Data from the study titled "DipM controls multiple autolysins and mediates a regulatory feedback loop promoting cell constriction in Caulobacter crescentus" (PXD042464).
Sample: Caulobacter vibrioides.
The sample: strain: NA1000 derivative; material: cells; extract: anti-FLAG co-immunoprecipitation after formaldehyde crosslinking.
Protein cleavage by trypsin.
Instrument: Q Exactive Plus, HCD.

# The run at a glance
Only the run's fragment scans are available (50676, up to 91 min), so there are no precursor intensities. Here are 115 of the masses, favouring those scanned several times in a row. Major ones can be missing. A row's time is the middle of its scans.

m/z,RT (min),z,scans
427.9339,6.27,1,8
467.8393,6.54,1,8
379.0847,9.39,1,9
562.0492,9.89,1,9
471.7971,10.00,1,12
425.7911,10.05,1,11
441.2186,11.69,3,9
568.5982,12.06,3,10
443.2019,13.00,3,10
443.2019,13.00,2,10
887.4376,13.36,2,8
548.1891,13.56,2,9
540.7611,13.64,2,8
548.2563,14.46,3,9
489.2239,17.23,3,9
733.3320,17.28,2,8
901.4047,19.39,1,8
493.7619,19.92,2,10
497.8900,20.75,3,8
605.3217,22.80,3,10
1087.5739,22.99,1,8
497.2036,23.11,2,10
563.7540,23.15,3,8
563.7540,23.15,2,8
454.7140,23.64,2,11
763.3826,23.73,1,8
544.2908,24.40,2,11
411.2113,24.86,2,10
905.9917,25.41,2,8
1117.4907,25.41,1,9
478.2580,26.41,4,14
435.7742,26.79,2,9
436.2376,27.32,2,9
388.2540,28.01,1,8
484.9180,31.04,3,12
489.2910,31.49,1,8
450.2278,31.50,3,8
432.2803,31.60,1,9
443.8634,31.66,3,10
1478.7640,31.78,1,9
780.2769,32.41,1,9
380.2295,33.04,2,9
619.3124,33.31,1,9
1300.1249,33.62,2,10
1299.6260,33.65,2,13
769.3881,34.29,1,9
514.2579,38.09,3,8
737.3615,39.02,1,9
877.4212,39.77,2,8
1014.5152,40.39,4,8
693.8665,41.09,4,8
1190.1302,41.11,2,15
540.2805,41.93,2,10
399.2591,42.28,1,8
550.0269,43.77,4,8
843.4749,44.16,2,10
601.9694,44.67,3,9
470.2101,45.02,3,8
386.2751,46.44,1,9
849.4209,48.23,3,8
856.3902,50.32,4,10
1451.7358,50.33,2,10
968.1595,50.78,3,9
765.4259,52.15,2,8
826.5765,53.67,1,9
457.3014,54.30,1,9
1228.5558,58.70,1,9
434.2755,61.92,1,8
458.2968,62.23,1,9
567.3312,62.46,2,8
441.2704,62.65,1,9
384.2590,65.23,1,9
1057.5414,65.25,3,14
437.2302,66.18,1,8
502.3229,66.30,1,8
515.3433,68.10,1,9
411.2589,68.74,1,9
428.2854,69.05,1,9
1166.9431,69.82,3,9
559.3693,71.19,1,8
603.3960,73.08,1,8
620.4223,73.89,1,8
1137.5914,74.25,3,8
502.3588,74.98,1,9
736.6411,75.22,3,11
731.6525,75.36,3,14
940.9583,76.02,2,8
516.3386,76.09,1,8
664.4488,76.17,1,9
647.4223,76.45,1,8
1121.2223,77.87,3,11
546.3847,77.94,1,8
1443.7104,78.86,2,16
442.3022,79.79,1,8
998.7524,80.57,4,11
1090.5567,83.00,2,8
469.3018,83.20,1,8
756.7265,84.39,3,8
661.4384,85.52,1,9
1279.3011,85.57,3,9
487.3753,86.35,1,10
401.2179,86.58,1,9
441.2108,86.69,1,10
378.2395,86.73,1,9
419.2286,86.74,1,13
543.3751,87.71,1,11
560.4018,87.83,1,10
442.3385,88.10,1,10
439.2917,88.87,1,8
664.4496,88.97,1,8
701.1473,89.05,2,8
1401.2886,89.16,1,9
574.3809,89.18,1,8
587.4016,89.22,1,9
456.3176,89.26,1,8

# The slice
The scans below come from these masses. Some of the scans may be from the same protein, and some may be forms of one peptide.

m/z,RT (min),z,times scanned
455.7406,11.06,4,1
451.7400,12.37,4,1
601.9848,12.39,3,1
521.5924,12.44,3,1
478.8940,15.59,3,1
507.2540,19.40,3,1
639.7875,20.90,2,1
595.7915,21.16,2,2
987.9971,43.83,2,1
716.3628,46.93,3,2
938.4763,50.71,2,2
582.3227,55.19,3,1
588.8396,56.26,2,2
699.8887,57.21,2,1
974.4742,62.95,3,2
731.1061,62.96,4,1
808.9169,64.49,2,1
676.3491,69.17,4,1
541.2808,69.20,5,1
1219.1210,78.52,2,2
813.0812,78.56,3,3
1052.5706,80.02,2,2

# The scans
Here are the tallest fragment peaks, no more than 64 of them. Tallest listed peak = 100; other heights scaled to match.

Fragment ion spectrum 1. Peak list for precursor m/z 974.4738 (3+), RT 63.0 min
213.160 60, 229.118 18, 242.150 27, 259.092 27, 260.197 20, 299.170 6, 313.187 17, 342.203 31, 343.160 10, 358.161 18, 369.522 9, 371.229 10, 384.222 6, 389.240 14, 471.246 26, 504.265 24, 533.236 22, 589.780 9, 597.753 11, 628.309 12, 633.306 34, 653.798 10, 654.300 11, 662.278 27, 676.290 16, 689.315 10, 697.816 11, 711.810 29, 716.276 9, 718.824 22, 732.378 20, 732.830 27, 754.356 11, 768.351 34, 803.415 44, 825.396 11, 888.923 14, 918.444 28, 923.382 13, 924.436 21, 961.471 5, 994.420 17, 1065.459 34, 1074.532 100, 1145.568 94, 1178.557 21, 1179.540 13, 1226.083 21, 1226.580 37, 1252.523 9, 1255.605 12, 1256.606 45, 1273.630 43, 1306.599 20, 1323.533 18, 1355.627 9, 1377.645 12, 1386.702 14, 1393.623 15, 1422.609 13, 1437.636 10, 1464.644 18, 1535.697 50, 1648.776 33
Likeliest peptide: IVEEPAGGAHSDTEAAIQAVGDAVEDELK (99%)
Source protein: Acetyl-coenzyme A carboxylase carboxyl transferase subunit alpha (accA, B8H2N7)
Marked peaks:
213.16 b2
229.12 internal VE
242.15 internal IQ
259.09 internal EE
260.20 y2
299.17 internal QAV
313.19 internal AIQ
342.20 b3
343.16 internal AVGD
358.16 internal VEE
371.23 y3-H2O
384.22 internal AAIQ
389.24 y3
471.25 b4
504.27 y4
628.31 y12-H2O++
633.31 y5
732.38 y6
732.83 b15++
768.35 b16++
803.42 y7
888.92 b18++
918.44 y8
924.44 b19++
961.47 b10
1074.53 y10
1145.57 y11
1226.08 y25++
1226.58 y25++ 13C
1255.61 y12-H2O
1256.61 y12-NH3
1273.63 y12
1386.70 y13
1393.62 b14
1464.64 b15
1535.70 b16
1648.78 b17

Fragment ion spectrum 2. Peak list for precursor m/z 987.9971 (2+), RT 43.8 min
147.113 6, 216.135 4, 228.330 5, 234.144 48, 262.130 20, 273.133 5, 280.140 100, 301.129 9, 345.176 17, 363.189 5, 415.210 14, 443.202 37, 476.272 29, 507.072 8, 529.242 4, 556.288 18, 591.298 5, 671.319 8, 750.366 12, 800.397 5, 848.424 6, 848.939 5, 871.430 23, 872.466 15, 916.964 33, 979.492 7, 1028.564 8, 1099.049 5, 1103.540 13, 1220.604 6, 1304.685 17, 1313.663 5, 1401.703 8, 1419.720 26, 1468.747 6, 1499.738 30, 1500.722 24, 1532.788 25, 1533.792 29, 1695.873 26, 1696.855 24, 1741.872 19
Likeliest peptide: AAHYLDFERPIADLESK (99%)
Source protein: Acetyl-coenzyme A carboxylase carboxyl transferase subunit alpha (accA, B8H2N7)
Marked peaks:
147.11 y1
216.14 y2-H2O
234.14 y2
262.13 b3-H2O
273.13 internal HY-CO
280.14 b3
301.13 internal HY
345.18 y3-H2O
363.19 y3
415.21 a4
443.20 b4
476.27 y4
529.24 internal HYLD
556.29 b5
591.30 y5
671.32 b6
750.37 b13++
848.42 y14++
871.43 b15++
872.47 y8
916.96 y15++
979.49 p-NH3++
1028.56 y9
1103.54 b9
1304.69 y11
1313.66 b11
1401.70 y12-H2O
1419.72 y12
1499.74 b13
1532.79 y13
1533.79 y13 13C
1695.87 y14
1741.87 b15

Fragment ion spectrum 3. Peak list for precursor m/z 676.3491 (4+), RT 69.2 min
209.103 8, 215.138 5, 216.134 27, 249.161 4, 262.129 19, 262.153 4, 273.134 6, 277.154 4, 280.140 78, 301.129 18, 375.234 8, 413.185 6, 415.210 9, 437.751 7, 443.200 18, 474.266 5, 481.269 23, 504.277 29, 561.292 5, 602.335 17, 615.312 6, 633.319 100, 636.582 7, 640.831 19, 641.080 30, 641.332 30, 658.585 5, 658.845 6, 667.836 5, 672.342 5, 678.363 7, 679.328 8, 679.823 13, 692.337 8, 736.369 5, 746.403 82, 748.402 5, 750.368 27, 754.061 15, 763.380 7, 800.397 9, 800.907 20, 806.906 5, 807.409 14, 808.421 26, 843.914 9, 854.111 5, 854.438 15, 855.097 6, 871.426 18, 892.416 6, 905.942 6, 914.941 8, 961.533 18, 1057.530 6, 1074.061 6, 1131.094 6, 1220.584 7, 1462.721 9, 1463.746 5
Against scan 2, this peptide measures about 727.39 Da heavier. The peaks in common include that scan's b3, b4, b13++ and b15++. Shifted by that mass: scan 2's y2 to 961.53 (y8 here).
Likeliest peptide: AAHYLDFERPIADLESKIEELSR (99%)
Source protein: Acetyl-coenzyme A carboxylase carboxyl transferase subunit alpha (accA, B8H2N7)
Marked peaks:
209.10 internal AH
216.13 internal SK
249.16 internal YL-CO
262.13 b3-H2O
262.15 y2
273.13 internal HY-CO
277.15 internal YL
280.14 b3
301.13 internal HY
375.23 y3
415.21 a4
437.75 y7++
443.20 b4
481.27 y8++
504.28 y4
602.34 y10++
615.31 y5-H2O
633.32 y5
640.83 y21++++
641.08 y21++++ 13C
641.33 y21++++ 13C2
658.59 y22++++
746.40 y6
750.37 b13++
754.06 y19+++
806.91 b14++
808.42 y20+++
854.11 y21+++
854.44 y21+++ 13C
871.43 b15++
905.94 b16-H2O++
914.94 b16++
961.53 y8
1074.06 y18++

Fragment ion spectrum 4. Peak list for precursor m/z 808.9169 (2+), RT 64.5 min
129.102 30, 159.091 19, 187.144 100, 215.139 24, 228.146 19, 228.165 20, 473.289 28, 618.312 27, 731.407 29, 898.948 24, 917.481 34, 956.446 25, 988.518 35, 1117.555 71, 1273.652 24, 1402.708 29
Likeliest peptide: TLEGVEAWIEAGVSR (99%)
Source protein: 1-(5-phosphoribosyl)-5-[(5-phosphoribosylamino)methylideneamino] imidazole-4-carboxamide isomerase (hisA, Q9A230)
Marked peaks:
159.09 imm. W
187.14 a2
215.14 b2
618.31 y6
731.41 y7
917.48 y8
988.52 y9
1117.56 y10
1273.65 y12
1402.71 y13

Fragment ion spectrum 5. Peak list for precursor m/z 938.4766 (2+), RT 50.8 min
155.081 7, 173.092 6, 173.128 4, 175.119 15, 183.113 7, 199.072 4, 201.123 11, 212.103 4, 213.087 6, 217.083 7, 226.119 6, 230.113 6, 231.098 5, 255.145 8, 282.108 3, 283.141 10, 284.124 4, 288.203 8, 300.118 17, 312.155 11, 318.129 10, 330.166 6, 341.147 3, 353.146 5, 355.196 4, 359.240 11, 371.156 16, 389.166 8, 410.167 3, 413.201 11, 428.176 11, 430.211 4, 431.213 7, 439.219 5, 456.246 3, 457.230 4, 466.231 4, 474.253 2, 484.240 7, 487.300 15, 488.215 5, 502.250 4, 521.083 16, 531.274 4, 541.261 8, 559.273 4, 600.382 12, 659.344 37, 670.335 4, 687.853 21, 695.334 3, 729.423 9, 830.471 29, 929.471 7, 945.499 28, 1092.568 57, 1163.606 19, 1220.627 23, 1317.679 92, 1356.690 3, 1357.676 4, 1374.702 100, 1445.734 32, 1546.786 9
Likeliest peptide: LSETAGPGAFDTEIQALR (99%)
Source protein: Acetyl-coenzyme A carboxylase carboxyl transferase subunit alpha (accA, B8H2N7)
Marked peaks:
155.08 internal GP
173.09 internal TA
173.13 a2
175.12 y1
183.11 b2-H2O
199.07 internal SE-H2O
201.12 b2
212.10 internal GPG
213.09 internal ET-H2O
217.08 internal SE
226.12 internal AGP
230.11 internal TAG
231.10 internal ET
283.14 internal AGPG
288.20 y2
300.12 internal SET-H2O
312.16 b3-H2O
318.13 internal SET
330.17 b3
359.24 y3
389.17 internal SETA
413.20 b4-H2O
431.21 b4
474.25 a5
484.24 b5-H2O
487.30 y4
488.22 internal PGAFD
502.25 b5
531.27 a6
541.26 b6-H2O
559.27 b6
600.38 y5
659.34 y12++
687.85 y13++
695.33 b8-H2O
729.42 y6
830.47 y7
929.47 p-H2O++
945.50 y8
1092.57 y9
1163.61 y10
1220.63 y11
1317.68 y12
1356.69 y13-H2O
1357.68 y13-NH3
1374.70 y13
1445.73 y14
1546.79 y15

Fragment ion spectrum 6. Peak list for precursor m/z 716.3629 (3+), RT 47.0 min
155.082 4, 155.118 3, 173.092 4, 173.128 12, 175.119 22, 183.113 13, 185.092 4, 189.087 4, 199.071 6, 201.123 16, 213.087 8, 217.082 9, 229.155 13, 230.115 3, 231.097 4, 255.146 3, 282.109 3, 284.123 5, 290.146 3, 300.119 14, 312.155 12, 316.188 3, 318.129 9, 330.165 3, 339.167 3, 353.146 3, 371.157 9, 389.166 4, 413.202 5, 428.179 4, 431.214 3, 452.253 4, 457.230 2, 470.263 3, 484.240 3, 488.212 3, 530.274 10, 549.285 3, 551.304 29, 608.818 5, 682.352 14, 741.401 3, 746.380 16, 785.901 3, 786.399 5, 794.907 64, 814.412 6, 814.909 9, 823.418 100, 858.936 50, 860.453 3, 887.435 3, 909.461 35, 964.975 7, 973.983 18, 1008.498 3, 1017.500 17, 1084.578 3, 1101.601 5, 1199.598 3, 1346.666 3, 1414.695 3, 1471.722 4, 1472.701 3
Relative to scan 5, this peptide measures about 271.13 Da heavier. The peaks in common include that scan's b2, b3, b4 and y1. Moved by the same mass, divided by the ion's charge: that scan's y7 to 1101.60 (y9 here), y12++ to 794.91 (y14++ here), y13++ to 823.42 (y15++ here).
Likeliest peptide: LSETAGPGAFDTEIQALRDR (99%)
Source protein: Acetyl-coenzyme A carboxylase carboxyl transferase subunit alpha (accA, B8H2N7)
Marked peaks:
155.08 internal GP
173.09 internal TA
173.13 a2
175.12 y1
183.11 b2-H2O
189.09 internal SE-CO
199.07 internal SE-H2O
201.12 b2
213.09 internal ET-H2O
217.08 internal SE
230.12 internal TAG
231.10 internal ET
290.15 y2
300.12 internal SET-H2O
312.16 b3-H2O
318.13 internal SET
330.17 b3
389.17 internal SETA
413.20 b4-H2O
431.21 b4
484.24 b5-H2O
488.21 internal PGAFD
551.30 y9++
608.82 y10++
682.35 y11++
741.40 y6-NH3
746.38 y13++
785.90 y14-H2O++
786.40 y14-NH3++
794.91 y14++
814.41 y15-H2O++
814.91 y15-NH3++
823.42 y15++
858.94 y16++
909.46 y17++
964.98 y18-H2O++
973.98 y18++
1008.50 y19-H2O++
1017.50 y19++
1084.58 y9-NH3
1101.60 y9
1199.60 y10-NH3
1346.67 y11-NH3

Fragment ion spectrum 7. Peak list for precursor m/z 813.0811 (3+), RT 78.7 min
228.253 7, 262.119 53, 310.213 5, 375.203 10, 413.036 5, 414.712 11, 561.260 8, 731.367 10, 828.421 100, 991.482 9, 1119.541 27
Likeliest peptide: FNLPVITFVDTAGAYPGLGAEER (90%)
Source protein: Acetyl-coenzyme A carboxylase carboxyl transferase subunit alpha (accA, B8H2N7)
Marked peaks:
262.12 b2
310.21 internal LPV
375.20 b3
414.71 y8++
561.26 y5
731.37 y7
828.42 y8
991.48 y9
1119.54 y11

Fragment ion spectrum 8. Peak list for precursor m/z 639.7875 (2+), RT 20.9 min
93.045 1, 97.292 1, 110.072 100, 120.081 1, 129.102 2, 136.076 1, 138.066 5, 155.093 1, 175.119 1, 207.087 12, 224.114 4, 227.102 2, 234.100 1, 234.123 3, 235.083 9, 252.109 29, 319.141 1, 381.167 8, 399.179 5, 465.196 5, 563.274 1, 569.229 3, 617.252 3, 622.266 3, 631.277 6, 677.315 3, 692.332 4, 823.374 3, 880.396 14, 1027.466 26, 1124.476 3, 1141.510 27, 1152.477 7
Likeliest peptide: HNFGMARPEGY (99%)
Source protein: Acetyl-coenzyme A carboxylase carboxyl transferase subunit alpha (accA, B8H2N7)
Marked peaks:
110.07 imm. H
120.08 imm. F
136.08 imm. Y
224.11 a2
227.10 internal PE
234.10 b2-H2O
235.08 b2-NH3
252.11 b2
319.14 internal NFG
381.17 b3-H2O
399.18 b3
465.20 y4
569.23 b5-H2O
631.28 p-NH3++
692.33 y6
823.37 y7
880.40 y8
1027.47 y9
1124.48 y10-NH3
1141.51 y10

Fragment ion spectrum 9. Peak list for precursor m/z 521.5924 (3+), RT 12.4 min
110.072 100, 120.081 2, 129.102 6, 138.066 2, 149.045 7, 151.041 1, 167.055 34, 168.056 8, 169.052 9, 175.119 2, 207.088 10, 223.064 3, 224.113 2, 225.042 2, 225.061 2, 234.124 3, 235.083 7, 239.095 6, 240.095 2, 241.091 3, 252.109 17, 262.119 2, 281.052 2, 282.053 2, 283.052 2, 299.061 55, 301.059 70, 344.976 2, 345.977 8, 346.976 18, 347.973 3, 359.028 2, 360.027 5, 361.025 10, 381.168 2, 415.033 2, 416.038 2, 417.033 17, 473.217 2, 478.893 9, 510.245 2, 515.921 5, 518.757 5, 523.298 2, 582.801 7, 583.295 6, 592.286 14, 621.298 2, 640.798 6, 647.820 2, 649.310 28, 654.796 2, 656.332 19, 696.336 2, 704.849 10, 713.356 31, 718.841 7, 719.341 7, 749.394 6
Likeliest peptide: HNFGMARPEGYRK (90%)
Source protein: Acetyl-coenzyme A carboxylase carboxyl transferase subunit alpha (accA, B8H2N7)
Marked peaks:
110.07 imm. H
120.08 imm. F
129.10 y1-H2O
224.11 a2
235.08 b2-NH3
252.11 b2
381.17 b3-H2O
515.92 p-NH3+++
523.30 y4
582.80 y10++
647.82 y11-NH3++
656.33 y11++
704.85 y12-NH3++
713.36 y12++
749.39 y6

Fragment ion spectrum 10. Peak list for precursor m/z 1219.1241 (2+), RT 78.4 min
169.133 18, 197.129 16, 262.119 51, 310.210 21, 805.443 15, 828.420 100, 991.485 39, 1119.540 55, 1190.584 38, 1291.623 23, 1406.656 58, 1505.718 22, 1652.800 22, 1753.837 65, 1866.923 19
The same neutral mass as scan 7, in a different charge state and at about the same time. The peaks in common include scan 7's b2, y8, y9 and y11.
Likeliest peptide: FNLPVITFVDTAGAYPGLGAEER (99%)
Source protein: Acetyl-coenzyme A carboxylase carboxyl transferase subunit alpha (accA, B8H2N7)
Marked peaks:
169.13 internal PV-CO
197.13 internal PV
262.12 b2
310.21 internal LPV
828.42 y8
991.49 y9
1119.54 y11
1190.58 y12
1291.62 y13
1406.66 y14
1505.72 y15
1652.80 y16
1753.84 y17
1866.92 y18

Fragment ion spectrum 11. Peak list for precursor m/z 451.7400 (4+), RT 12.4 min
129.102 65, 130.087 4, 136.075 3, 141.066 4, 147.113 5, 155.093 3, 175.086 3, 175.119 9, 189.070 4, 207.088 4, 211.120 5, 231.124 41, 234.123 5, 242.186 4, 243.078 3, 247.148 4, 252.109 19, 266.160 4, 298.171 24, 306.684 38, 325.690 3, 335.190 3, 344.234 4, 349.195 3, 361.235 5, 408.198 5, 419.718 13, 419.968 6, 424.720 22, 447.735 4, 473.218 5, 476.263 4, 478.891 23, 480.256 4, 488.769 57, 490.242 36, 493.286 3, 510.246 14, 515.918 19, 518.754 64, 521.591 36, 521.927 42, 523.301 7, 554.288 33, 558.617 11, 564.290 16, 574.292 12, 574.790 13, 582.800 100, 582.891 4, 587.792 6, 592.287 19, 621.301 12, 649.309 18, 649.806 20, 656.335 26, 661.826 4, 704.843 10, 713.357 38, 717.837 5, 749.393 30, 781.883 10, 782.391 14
Compared with scan 9, this peptide measures about 241.18 Da heavier. Shared peaks include scan 9's y4, y6, y10++, y11++ and y12++. Shifted by that mass: that scan's b2 to 493.29 (b4 here).
Likeliest peptide: LKHNFGMARPEGYRK (99%)
Source protein: Acetyl-coenzyme A carboxylase carboxyl transferase subunit alpha (accA, B8H2N7)
Marked peaks:
129.10 y1-H2O
130.09 y1-NH3
136.08 imm. Y
147.11 y1
189.07 internal GM
242.19 b2
247.15 b4++
252.11 internal HN
266.16 internal KH
349.20 b6++
361.24 b3-H2O
476.26 b4-NH3
480.26 y8-NH3++
488.77 y8++
493.29 b4
521.59 y13+++
521.93 y13+++ 13C
523.30 y4
554.29 y9++
564.29 y14+++
574.29 y10-NH3++
574.79 y10-NH3++ 13C
582.80 y10++
656.34 y11++
704.84 y12-NH3++
713.36 y12++
749.39 y6
781.88 y13++
782.39 y13++ 13C

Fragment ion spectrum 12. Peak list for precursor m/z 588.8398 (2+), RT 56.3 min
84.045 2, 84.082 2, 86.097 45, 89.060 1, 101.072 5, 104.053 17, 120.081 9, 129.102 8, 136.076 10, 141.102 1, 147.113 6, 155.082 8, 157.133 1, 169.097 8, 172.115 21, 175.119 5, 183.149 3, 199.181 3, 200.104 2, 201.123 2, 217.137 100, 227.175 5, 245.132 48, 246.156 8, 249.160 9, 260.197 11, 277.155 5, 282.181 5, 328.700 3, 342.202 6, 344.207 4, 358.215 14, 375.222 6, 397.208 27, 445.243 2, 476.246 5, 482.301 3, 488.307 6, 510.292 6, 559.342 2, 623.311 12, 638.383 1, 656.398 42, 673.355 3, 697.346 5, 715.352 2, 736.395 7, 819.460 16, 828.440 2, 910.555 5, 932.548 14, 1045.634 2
Likeliest peptide: MILYPAIDLK (99%)
Source protein: 1-(5-phosphoribosyl)-5-[(5-phosphoribosylamino)methylideneamino] imidazole-4-carboxamide isomerase (hisA, Q9A230)
Marked peaks:
84.08 imm. K-NH3
86.10 imm. L/I
104.05 imm. M
129.10 y1-H2O
136.08 imm. Y
141.10 internal PA-CO
147.11 y1
169.10 internal PA
199.18 internal IL-CO
217.14 a2
227.18 internal IL
245.13 b2
249.16 internal LY-CO
260.20 y2
277.16 internal LY
282.18 internal PAI
328.70 y6++
342.20 internal IDL
358.22 b3
375.22 y3
397.21 internal PAID
445.24 internal LYPA
488.31 y4
510.29 internal PAIDL
559.34 y5
638.38 y6-H2O
656.40 y6
819.46 y7
932.55 y8
1045.63 y9
Likely co-fragmented peptide: AKLDDATLAQLFTEAR [z=3] - y1 175.12, y2 246.16, y4 476.25, y5 623.31, y6 736.40, b8 828.44

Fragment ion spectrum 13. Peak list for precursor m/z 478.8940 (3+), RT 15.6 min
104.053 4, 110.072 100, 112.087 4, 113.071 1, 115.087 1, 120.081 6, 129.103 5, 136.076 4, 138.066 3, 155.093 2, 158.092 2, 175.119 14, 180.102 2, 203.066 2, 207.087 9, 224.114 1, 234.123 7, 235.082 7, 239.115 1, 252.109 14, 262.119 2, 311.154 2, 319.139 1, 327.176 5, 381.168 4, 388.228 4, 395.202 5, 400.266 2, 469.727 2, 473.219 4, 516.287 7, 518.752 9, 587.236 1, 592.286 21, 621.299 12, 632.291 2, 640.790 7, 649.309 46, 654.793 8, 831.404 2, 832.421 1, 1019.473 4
Relative to scan 9, this peptide measures about 128.10 Da lighter. Recurring here: that scan's b2. Shifted by that mass, divided by the ion's charge: that scan's y4 to 395.20 (y3 here), y6 to 621.30 (y5 here), y10++ to 518.75 (y9++ here), y11++ to 592.29 (y10++ here), y12++ to 649.31 (y11++ here).
Likeliest peptide: HNFGMARPEGYR (99%)
Source protein: Acetyl-coenzyme A carboxylase carboxyl transferase subunit alpha (accA, B8H2N7)
Marked peaks:
104.05 imm. M
110.07 imm. H
112.09 imm. R-NH3
120.08 imm. F
136.08 imm. Y
158.09 y1-NH3
175.12 y1
224.11 a2
234.12 internal NF-CO
235.08 b2-NH3
252.11 b2
262.12 internal NF
311.15 y5++
319.14 internal NFG
381.17 b3-H2O
395.20 y3
473.22 p-NH3+++
518.75 y9++
587.24 b5
592.29 y10++
621.30 y5
640.79 y11-NH3++
649.31 y11++
831.40 y7-NH3
1019.47 y9-NH3

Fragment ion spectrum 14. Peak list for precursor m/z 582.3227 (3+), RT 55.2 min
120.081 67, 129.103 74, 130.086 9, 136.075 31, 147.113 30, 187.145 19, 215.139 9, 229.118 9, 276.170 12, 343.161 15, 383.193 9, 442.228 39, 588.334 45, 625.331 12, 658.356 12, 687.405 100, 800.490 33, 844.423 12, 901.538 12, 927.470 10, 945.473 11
Likeliest peptide: FKGPLDGETLVNDLVK (90%)
Source protein: Glutamate--tRNA ligase (gltX, Q9A721)
Marked peaks:
120.08 imm. F
129.10 y1-H2O
130.09 y1-NH3
147.11 y1
187.15 internal TL-CO
215.14 internal TL
229.12 internal LD
276.17 b2
343.16 internal NDL
383.19 internal GPLD
442.23 internal LVND
588.33 y5
658.36 b6
687.41 y6
800.49 y7
844.42 b8
901.54 y8
927.47 b9-H2O
945.47 b9

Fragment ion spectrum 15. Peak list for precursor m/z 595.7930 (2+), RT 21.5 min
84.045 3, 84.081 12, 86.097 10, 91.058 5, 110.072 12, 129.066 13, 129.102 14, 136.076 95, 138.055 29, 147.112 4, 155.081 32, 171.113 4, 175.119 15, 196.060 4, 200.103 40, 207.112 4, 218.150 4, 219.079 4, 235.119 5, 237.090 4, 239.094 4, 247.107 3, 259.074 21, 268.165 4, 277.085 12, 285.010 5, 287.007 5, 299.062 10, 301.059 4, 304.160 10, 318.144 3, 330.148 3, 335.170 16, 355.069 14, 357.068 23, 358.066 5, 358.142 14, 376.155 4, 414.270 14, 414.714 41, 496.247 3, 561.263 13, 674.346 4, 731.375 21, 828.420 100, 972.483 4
Compared with scan 7, the neutral mass is about 1246.65 Da lighter. Shared peaks include that scan's y5, y7, y8 and y8++.
Likeliest peptide: AGAYPGLGAEER (99%)
Source protein: Acetyl-coenzyme A carboxylase carboxyl transferase subunit alpha (accA, B8H2N7)
Marked peaks:
84.05 imm. E-H2O
86.10 imm. L/I
129.07 b2
136.08 imm. Y
155.08 internal PG
171.11 internal GL
175.12 y1
200.10 b3
268.17 internal PGL
304.16 y2
318.14 internal YPG
414.71 y8++
496.25 y9++
561.26 y5
674.35 y6
731.38 y7
828.42 y8

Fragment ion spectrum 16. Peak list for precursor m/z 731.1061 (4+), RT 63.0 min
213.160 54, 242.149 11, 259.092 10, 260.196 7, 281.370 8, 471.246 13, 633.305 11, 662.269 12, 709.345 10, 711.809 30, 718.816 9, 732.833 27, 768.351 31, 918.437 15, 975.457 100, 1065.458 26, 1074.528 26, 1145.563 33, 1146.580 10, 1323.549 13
Same neutral mass as scan 1, in a different charge state and at about the same time. Recurring here: scan 1's b4, b15++, b16++, y2, y5, y8, y10 and y11.
Likeliest peptide: IVEEPAGGAHSDTEAAIQAVGDAVEDELK (90%)
Source protein: Acetyl-coenzyme A carboxylase carboxyl transferase subunit alpha (accA, B8H2N7)
Marked peaks:
213.16 b2
242.15 internal IQ
259.09 internal EE
260.20 y2
471.25 b4
633.31 y5
732.83 b15++
768.35 b16++
918.44 y8
975.46 y9
1074.53 y10
1145.56 y11

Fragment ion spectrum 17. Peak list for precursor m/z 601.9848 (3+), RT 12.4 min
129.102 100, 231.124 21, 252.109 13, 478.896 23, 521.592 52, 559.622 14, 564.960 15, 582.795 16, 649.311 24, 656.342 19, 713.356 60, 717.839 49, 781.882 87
The same neutral mass as scan 11, at another charge and at about the same time. Shared peaks include scan 11's y10++, y11++, y12++, y13++ and y13+++.
Likeliest peptide: LKHNFGMARPEGYRK (90%)
Source protein: Acetyl-coenzyme A carboxylase carboxyl transferase subunit alpha (accA, B8H2N7)
Marked peaks:
129.10 y1-H2O
521.59 y13+++
582.80 y10++
656.34 y11++
713.36 y12++
781.88 y13++

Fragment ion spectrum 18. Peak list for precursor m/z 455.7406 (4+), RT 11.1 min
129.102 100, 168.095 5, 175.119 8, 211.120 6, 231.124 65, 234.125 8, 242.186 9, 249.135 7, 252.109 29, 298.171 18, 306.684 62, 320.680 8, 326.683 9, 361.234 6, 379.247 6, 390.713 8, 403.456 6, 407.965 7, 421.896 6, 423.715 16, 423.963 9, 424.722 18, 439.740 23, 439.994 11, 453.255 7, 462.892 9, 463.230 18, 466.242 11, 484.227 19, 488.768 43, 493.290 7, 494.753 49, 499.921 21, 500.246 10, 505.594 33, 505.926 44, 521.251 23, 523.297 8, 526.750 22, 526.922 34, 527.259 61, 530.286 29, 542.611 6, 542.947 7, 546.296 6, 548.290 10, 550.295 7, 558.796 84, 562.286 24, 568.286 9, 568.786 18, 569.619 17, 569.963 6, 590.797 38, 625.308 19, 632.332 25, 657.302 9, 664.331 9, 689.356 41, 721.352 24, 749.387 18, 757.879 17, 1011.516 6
Relative to scan 17, the neutral mass is about 16.00 Da heavier. Moved by the same mass, divided by the ion's charge: that scan's y10++ to 590.80, y11++ to 664.33, y12++ to 721.35, y13+++ to 526.92.
Likeliest peptide: LKHNFGM[Oxidation]ARPEGYRK (99%)
Source protein: Acetyl-coenzyme A carboxylase carboxyl transferase subunit alpha (accA, B8H2N7)
Marked peaks:
129.10 y1-H2O
242.19 b2
320.68 b5++
361.23 b3-H2O
379.25 b3
439.74 p-CH4SO++++
439.99 p-CH4SO++++ 13C
453.26 y7++
488.77 y8++
493.29 b4
523.30 y4
526.92 y13+++
527.26 y13+++ 13C
530.29 y9-CH4SO++
558.80 y10-CH4SO++
562.29 y9++
569.62 y14+++
590.80 y10++
632.33 y11-CH4SO++
664.33 y11++
689.36 y12-CH4SO++
721.35 y12++
749.39 y6

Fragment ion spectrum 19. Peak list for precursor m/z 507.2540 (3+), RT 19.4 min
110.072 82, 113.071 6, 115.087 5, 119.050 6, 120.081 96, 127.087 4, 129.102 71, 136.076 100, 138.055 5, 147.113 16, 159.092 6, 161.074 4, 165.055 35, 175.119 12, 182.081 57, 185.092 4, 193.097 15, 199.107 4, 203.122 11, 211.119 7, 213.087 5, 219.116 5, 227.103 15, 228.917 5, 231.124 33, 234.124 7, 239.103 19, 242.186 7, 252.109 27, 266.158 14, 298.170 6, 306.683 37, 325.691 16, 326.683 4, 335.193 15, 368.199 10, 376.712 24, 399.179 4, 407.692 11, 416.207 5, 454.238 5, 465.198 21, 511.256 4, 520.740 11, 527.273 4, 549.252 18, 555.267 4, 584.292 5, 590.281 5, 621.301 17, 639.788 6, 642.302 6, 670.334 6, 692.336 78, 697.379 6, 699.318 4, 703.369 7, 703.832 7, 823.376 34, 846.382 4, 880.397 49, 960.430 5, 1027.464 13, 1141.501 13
Against scan 8, the neutral mass is about 241.18 Da heavier. The peaks in common include scan 8's y4, y6, y7, y8, y9 and y10.
Likeliest peptide: LKHNFGMARPEGY (99%)
Source protein: Acetyl-coenzyme A carboxylase carboxyl transferase subunit alpha (accA, B8H2N7)
Marked peaks:
110.07 imm. H
120.08 imm. F
136.08 imm. Y
182.08 y1
199.11 internal PE-CO
227.10 internal PE
239.10 y2
242.19 b2
252.11 internal HN
399.18 internal HNF
416.21 internal GMAR
454.24 internal ARPE
465.20 y4
527.27 internal KHNF
621.30 y5
639.79 y11++
692.34 y6
697.38 b6
703.83 y12++
823.38 y7
880.40 y8
1027.46 y9
1141.50 y10

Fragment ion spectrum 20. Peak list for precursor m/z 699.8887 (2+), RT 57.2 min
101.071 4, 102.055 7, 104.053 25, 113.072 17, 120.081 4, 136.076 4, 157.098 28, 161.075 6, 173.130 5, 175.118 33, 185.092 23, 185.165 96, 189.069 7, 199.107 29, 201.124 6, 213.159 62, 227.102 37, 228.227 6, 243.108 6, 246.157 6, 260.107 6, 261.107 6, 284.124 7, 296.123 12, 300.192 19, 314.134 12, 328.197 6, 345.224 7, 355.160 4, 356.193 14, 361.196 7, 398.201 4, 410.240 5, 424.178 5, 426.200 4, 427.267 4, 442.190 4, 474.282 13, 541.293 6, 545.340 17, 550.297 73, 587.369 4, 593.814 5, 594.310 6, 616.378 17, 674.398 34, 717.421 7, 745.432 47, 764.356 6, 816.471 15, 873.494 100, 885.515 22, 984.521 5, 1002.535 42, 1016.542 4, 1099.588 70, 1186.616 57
Likeliest peptide: VISPEGAASILWR (99%)
Source protein: Acetyl-coenzyme A carboxylase carboxyl transferase subunit alpha (accA, B8H2N7)
Marked peaks:
102.06 imm. E
157.10 internal SP-CO
173.13 internal IS-CO
175.12 y1
185.09 internal SP
185.17 a2
199.11 internal PE-CO
201.12 internal IS
213.16 b2
227.10 internal PE
284.12 internal PEG
296.12 internal SPE-H2O
300.19 b3
314.13 internal SPE
355.16 internal PEGA
361.20 y2
426.20 internal PEGAA
474.28 y3
541.29 y10-H2O++
550.30 y10++
587.37 y4
593.81 y11++
594.31 y11++ 13C
674.40 y5
745.43 y6
816.47 y7
873.49 y8
984.52 y9-H2O
1002.54 y9
1099.59 y10
1186.62 y11

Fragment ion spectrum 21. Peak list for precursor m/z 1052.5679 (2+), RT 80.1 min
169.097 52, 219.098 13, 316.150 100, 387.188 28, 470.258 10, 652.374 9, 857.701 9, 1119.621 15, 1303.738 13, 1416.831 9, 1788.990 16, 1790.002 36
Likeliest peptide: ALADVLGGTLHALALETAAPAE (90%)
Source protein: BolA/YrbA family protein (CC_2503, Q9A5E7)
Marked peaks:
169.10 internal AP
219.10 y2
316.15 y3
387.19 y4
470.26 b5
652.37 b14++
1119.62 b12
1303.74 b14
1416.83 b15
1788.99 b19

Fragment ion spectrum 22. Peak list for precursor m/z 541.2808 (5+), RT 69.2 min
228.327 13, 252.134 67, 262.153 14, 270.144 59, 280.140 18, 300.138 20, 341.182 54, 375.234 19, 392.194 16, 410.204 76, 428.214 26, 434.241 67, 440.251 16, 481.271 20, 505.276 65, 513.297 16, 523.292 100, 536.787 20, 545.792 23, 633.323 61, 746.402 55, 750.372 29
The same neutral mass as scan 3, in a different charge state and at about the same time. Recurring here: that scan's b3, b13++, y2, y3, y5, y6 and y8++.
Likeliest peptide: AAHYLDFERPIADLESKIEELSR (90%)
Source protein: Acetyl-coenzyme A carboxylase carboxyl transferase subunit alpha (accA, B8H2N7)
Marked peaks:
262.15 y2
280.14 b3
375.23 y3
481.27 y8++
536.79 y9-H2O++
545.79 y9++
633.32 y5
746.40 y6
750.37 b13++

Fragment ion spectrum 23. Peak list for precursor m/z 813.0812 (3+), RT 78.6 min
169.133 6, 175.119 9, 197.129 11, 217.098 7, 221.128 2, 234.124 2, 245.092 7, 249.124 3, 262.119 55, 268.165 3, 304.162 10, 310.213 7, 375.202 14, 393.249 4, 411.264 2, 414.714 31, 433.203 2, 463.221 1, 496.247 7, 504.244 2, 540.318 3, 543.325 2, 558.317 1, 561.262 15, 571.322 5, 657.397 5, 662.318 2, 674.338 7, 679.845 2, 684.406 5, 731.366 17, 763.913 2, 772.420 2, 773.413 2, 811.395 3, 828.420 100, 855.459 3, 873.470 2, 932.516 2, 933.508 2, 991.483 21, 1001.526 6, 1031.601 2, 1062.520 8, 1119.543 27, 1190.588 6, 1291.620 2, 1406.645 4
Same precursor as scan 7 and at about the same time. The peaks in common include that scan's b2, b3, y5, y7, y8, y8++, y9 and y11.
Likeliest peptide: FNLPVITFVDTAGAYPGLGAEER (99%)
Source protein: Acetyl-coenzyme A carboxylase carboxyl transferase subunit alpha (accA, B8H2N7)
Marked peaks:
169.13 internal PV-CO
175.12 y1
197.13 internal PV
221.13 internal TF-CO
234.12 a2
245.09 b2-NH3
249.12 internal TF
262.12 b2
268.17 internal PGL
304.16 y2
310.21 internal LPV
375.20 b3
414.71 y8++
433.20 y3
463.22 internal TFVD
496.25 y9++
504.24 y4
543.33 a5
561.26 y5
571.32 b5
657.40 internal PVITFV
674.34 y6
684.41 b6
731.37 y7
811.40 y8-NH3
828.42 y8
932.52 b8
991.48 y9
1031.60 b9
1062.52 y10
1119.54 y11
1190.59 y12
1291.62 y13
1406.65 y14

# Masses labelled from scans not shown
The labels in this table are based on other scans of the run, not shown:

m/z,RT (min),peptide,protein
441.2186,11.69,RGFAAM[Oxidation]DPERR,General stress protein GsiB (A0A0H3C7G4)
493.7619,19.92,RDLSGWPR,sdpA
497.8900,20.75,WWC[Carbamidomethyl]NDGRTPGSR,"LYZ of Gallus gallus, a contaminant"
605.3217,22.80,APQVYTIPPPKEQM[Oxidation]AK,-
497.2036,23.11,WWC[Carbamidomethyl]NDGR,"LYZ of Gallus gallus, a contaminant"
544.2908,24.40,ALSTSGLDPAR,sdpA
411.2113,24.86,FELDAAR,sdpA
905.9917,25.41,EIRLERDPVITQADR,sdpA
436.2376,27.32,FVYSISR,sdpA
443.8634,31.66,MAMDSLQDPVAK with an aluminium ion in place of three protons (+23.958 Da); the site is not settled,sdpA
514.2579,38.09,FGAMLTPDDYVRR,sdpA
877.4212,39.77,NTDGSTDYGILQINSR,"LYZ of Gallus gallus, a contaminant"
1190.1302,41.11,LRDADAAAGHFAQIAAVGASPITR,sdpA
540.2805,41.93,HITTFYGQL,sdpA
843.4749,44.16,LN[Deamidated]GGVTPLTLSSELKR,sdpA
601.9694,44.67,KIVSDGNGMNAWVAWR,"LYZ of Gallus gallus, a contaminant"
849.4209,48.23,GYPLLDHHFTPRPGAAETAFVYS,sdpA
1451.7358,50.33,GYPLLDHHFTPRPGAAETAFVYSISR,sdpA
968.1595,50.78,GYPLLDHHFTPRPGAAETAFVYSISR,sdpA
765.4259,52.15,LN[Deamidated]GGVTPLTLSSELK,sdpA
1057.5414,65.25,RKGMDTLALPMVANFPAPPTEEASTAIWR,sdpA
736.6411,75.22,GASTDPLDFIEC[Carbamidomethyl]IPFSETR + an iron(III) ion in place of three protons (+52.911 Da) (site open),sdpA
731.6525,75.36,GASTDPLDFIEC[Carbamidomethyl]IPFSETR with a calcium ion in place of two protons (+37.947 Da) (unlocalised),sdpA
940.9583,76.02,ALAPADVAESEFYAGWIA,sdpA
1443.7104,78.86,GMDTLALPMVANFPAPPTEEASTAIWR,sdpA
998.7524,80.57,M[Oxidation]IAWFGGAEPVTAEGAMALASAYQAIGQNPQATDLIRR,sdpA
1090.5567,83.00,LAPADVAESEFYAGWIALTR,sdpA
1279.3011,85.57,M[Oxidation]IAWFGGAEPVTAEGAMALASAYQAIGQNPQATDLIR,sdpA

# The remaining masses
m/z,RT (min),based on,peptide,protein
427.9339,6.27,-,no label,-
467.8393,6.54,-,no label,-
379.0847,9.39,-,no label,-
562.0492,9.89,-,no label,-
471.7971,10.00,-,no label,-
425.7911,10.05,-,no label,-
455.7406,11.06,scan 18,LKHNFGM[Oxidation]ARPEGYRK,accA
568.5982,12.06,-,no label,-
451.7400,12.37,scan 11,LKHNFGMARPEGYRK,accA
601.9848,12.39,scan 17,LKHNFGMARPEGYRK,accA
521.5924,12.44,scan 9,HNFGMARPEGYRK,accA
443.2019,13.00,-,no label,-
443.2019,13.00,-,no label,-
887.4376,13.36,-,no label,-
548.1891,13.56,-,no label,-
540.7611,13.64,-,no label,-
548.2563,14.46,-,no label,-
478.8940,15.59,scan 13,HNFGMARPEGYR,accA
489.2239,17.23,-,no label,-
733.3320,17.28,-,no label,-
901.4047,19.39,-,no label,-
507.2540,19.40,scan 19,LKHNFGMARPEGY,accA
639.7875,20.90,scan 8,HNFGMARPEGY,accA
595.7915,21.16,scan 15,AGAYPGLGAEER,accA
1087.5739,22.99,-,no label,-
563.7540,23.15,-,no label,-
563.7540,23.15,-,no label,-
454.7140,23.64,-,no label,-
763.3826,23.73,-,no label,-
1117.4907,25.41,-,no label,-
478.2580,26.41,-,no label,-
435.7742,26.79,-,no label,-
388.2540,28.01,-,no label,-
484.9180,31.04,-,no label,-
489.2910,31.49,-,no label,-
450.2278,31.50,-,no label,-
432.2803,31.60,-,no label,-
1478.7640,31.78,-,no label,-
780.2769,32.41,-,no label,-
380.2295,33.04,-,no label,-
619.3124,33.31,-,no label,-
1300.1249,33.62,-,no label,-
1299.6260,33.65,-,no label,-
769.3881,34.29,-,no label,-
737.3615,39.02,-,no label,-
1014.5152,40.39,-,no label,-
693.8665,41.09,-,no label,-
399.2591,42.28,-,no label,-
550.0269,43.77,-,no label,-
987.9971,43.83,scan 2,AAHYLDFERPIADLESK,accA
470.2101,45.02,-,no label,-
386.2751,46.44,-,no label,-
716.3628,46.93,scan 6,LSETAGPGAFDTEIQALRDR,accA
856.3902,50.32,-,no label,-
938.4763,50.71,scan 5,LSETAGPGAFDTEIQALR,accA
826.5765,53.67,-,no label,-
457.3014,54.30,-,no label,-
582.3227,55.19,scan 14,FKGPLDGETLVNDLVK,gltX
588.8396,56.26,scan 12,MILYPAIDLK,hisA
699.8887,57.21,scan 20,VISPEGAASILWR,accA
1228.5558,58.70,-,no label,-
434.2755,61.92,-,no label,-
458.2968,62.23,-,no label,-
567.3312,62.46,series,"probably an ethoxylated polymer, one of a series with steps of C2H4O",-
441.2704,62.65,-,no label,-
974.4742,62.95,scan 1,IVEEPAGGAHSDTEAAIQAVGDAVEDELK,accA
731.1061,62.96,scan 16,IVEEPAGGAHSDTEAAIQAVGDAVEDELK,accA
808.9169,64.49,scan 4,TLEGVEAWIEAGVSR,hisA
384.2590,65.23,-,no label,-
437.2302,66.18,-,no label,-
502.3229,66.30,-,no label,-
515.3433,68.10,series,"probably an ethoxylated polymer, one of a series with steps of C2H4O",-
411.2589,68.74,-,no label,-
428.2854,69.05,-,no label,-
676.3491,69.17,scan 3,AAHYLDFERPIADLESKIEELSR,accA
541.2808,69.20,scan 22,AAHYLDFERPIADLESKIEELSR,accA
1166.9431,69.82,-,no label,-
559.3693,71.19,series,"probably an ethoxylated polymer, one of a series with steps of C2H4O",-
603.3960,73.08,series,"probably an ethoxylated polymer, one of a series with steps of C2H4O",-
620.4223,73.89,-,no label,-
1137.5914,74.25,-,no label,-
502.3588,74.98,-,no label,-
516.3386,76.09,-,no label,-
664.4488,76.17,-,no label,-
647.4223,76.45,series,"probably an ethoxylated polymer, one of a series with steps of C2H4O",-
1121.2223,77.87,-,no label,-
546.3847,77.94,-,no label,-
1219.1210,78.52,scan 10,FNLPVITFVDTAGAYPGLGAEER,accA
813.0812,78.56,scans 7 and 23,FNLPVITFVDTAGAYPGLGAEER,accA
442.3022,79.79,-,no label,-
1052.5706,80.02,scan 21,ALADVLGGTLHALALETAAPAE,BolA/YrbA family protein (Q9A5E7)
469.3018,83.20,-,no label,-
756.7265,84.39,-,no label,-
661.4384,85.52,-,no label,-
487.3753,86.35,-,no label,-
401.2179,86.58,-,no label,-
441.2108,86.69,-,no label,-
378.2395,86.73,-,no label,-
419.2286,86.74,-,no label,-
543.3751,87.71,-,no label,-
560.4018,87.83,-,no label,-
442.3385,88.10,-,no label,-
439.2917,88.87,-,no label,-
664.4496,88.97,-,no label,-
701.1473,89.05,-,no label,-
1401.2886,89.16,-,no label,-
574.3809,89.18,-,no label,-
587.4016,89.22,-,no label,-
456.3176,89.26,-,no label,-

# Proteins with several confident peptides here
- Scans 1, 2, 3, 5, 6, 7, 8, 9, 10, 11, 13, 15, 16, 17, 18, 19, 20, 22 and 23: 13 peptides of Acetyl-coenzyme A carboxylase carboxyl transferase subunit alpha (accA, B8H2N7). These scans cover residues 2-44, 126-140, 151-173, 225-237 and 265-293 of its 320 residues.
- Scans 4 and 12: 2 peptides of 1-(5-phosphoribosyl)-5-[(5-phosphoribosylamino)methylideneamino] imidazole-4-carboxamide isomerase (hisA, Q9A230). These scans cover residues 1-10 and 85-99 of its 241 residues.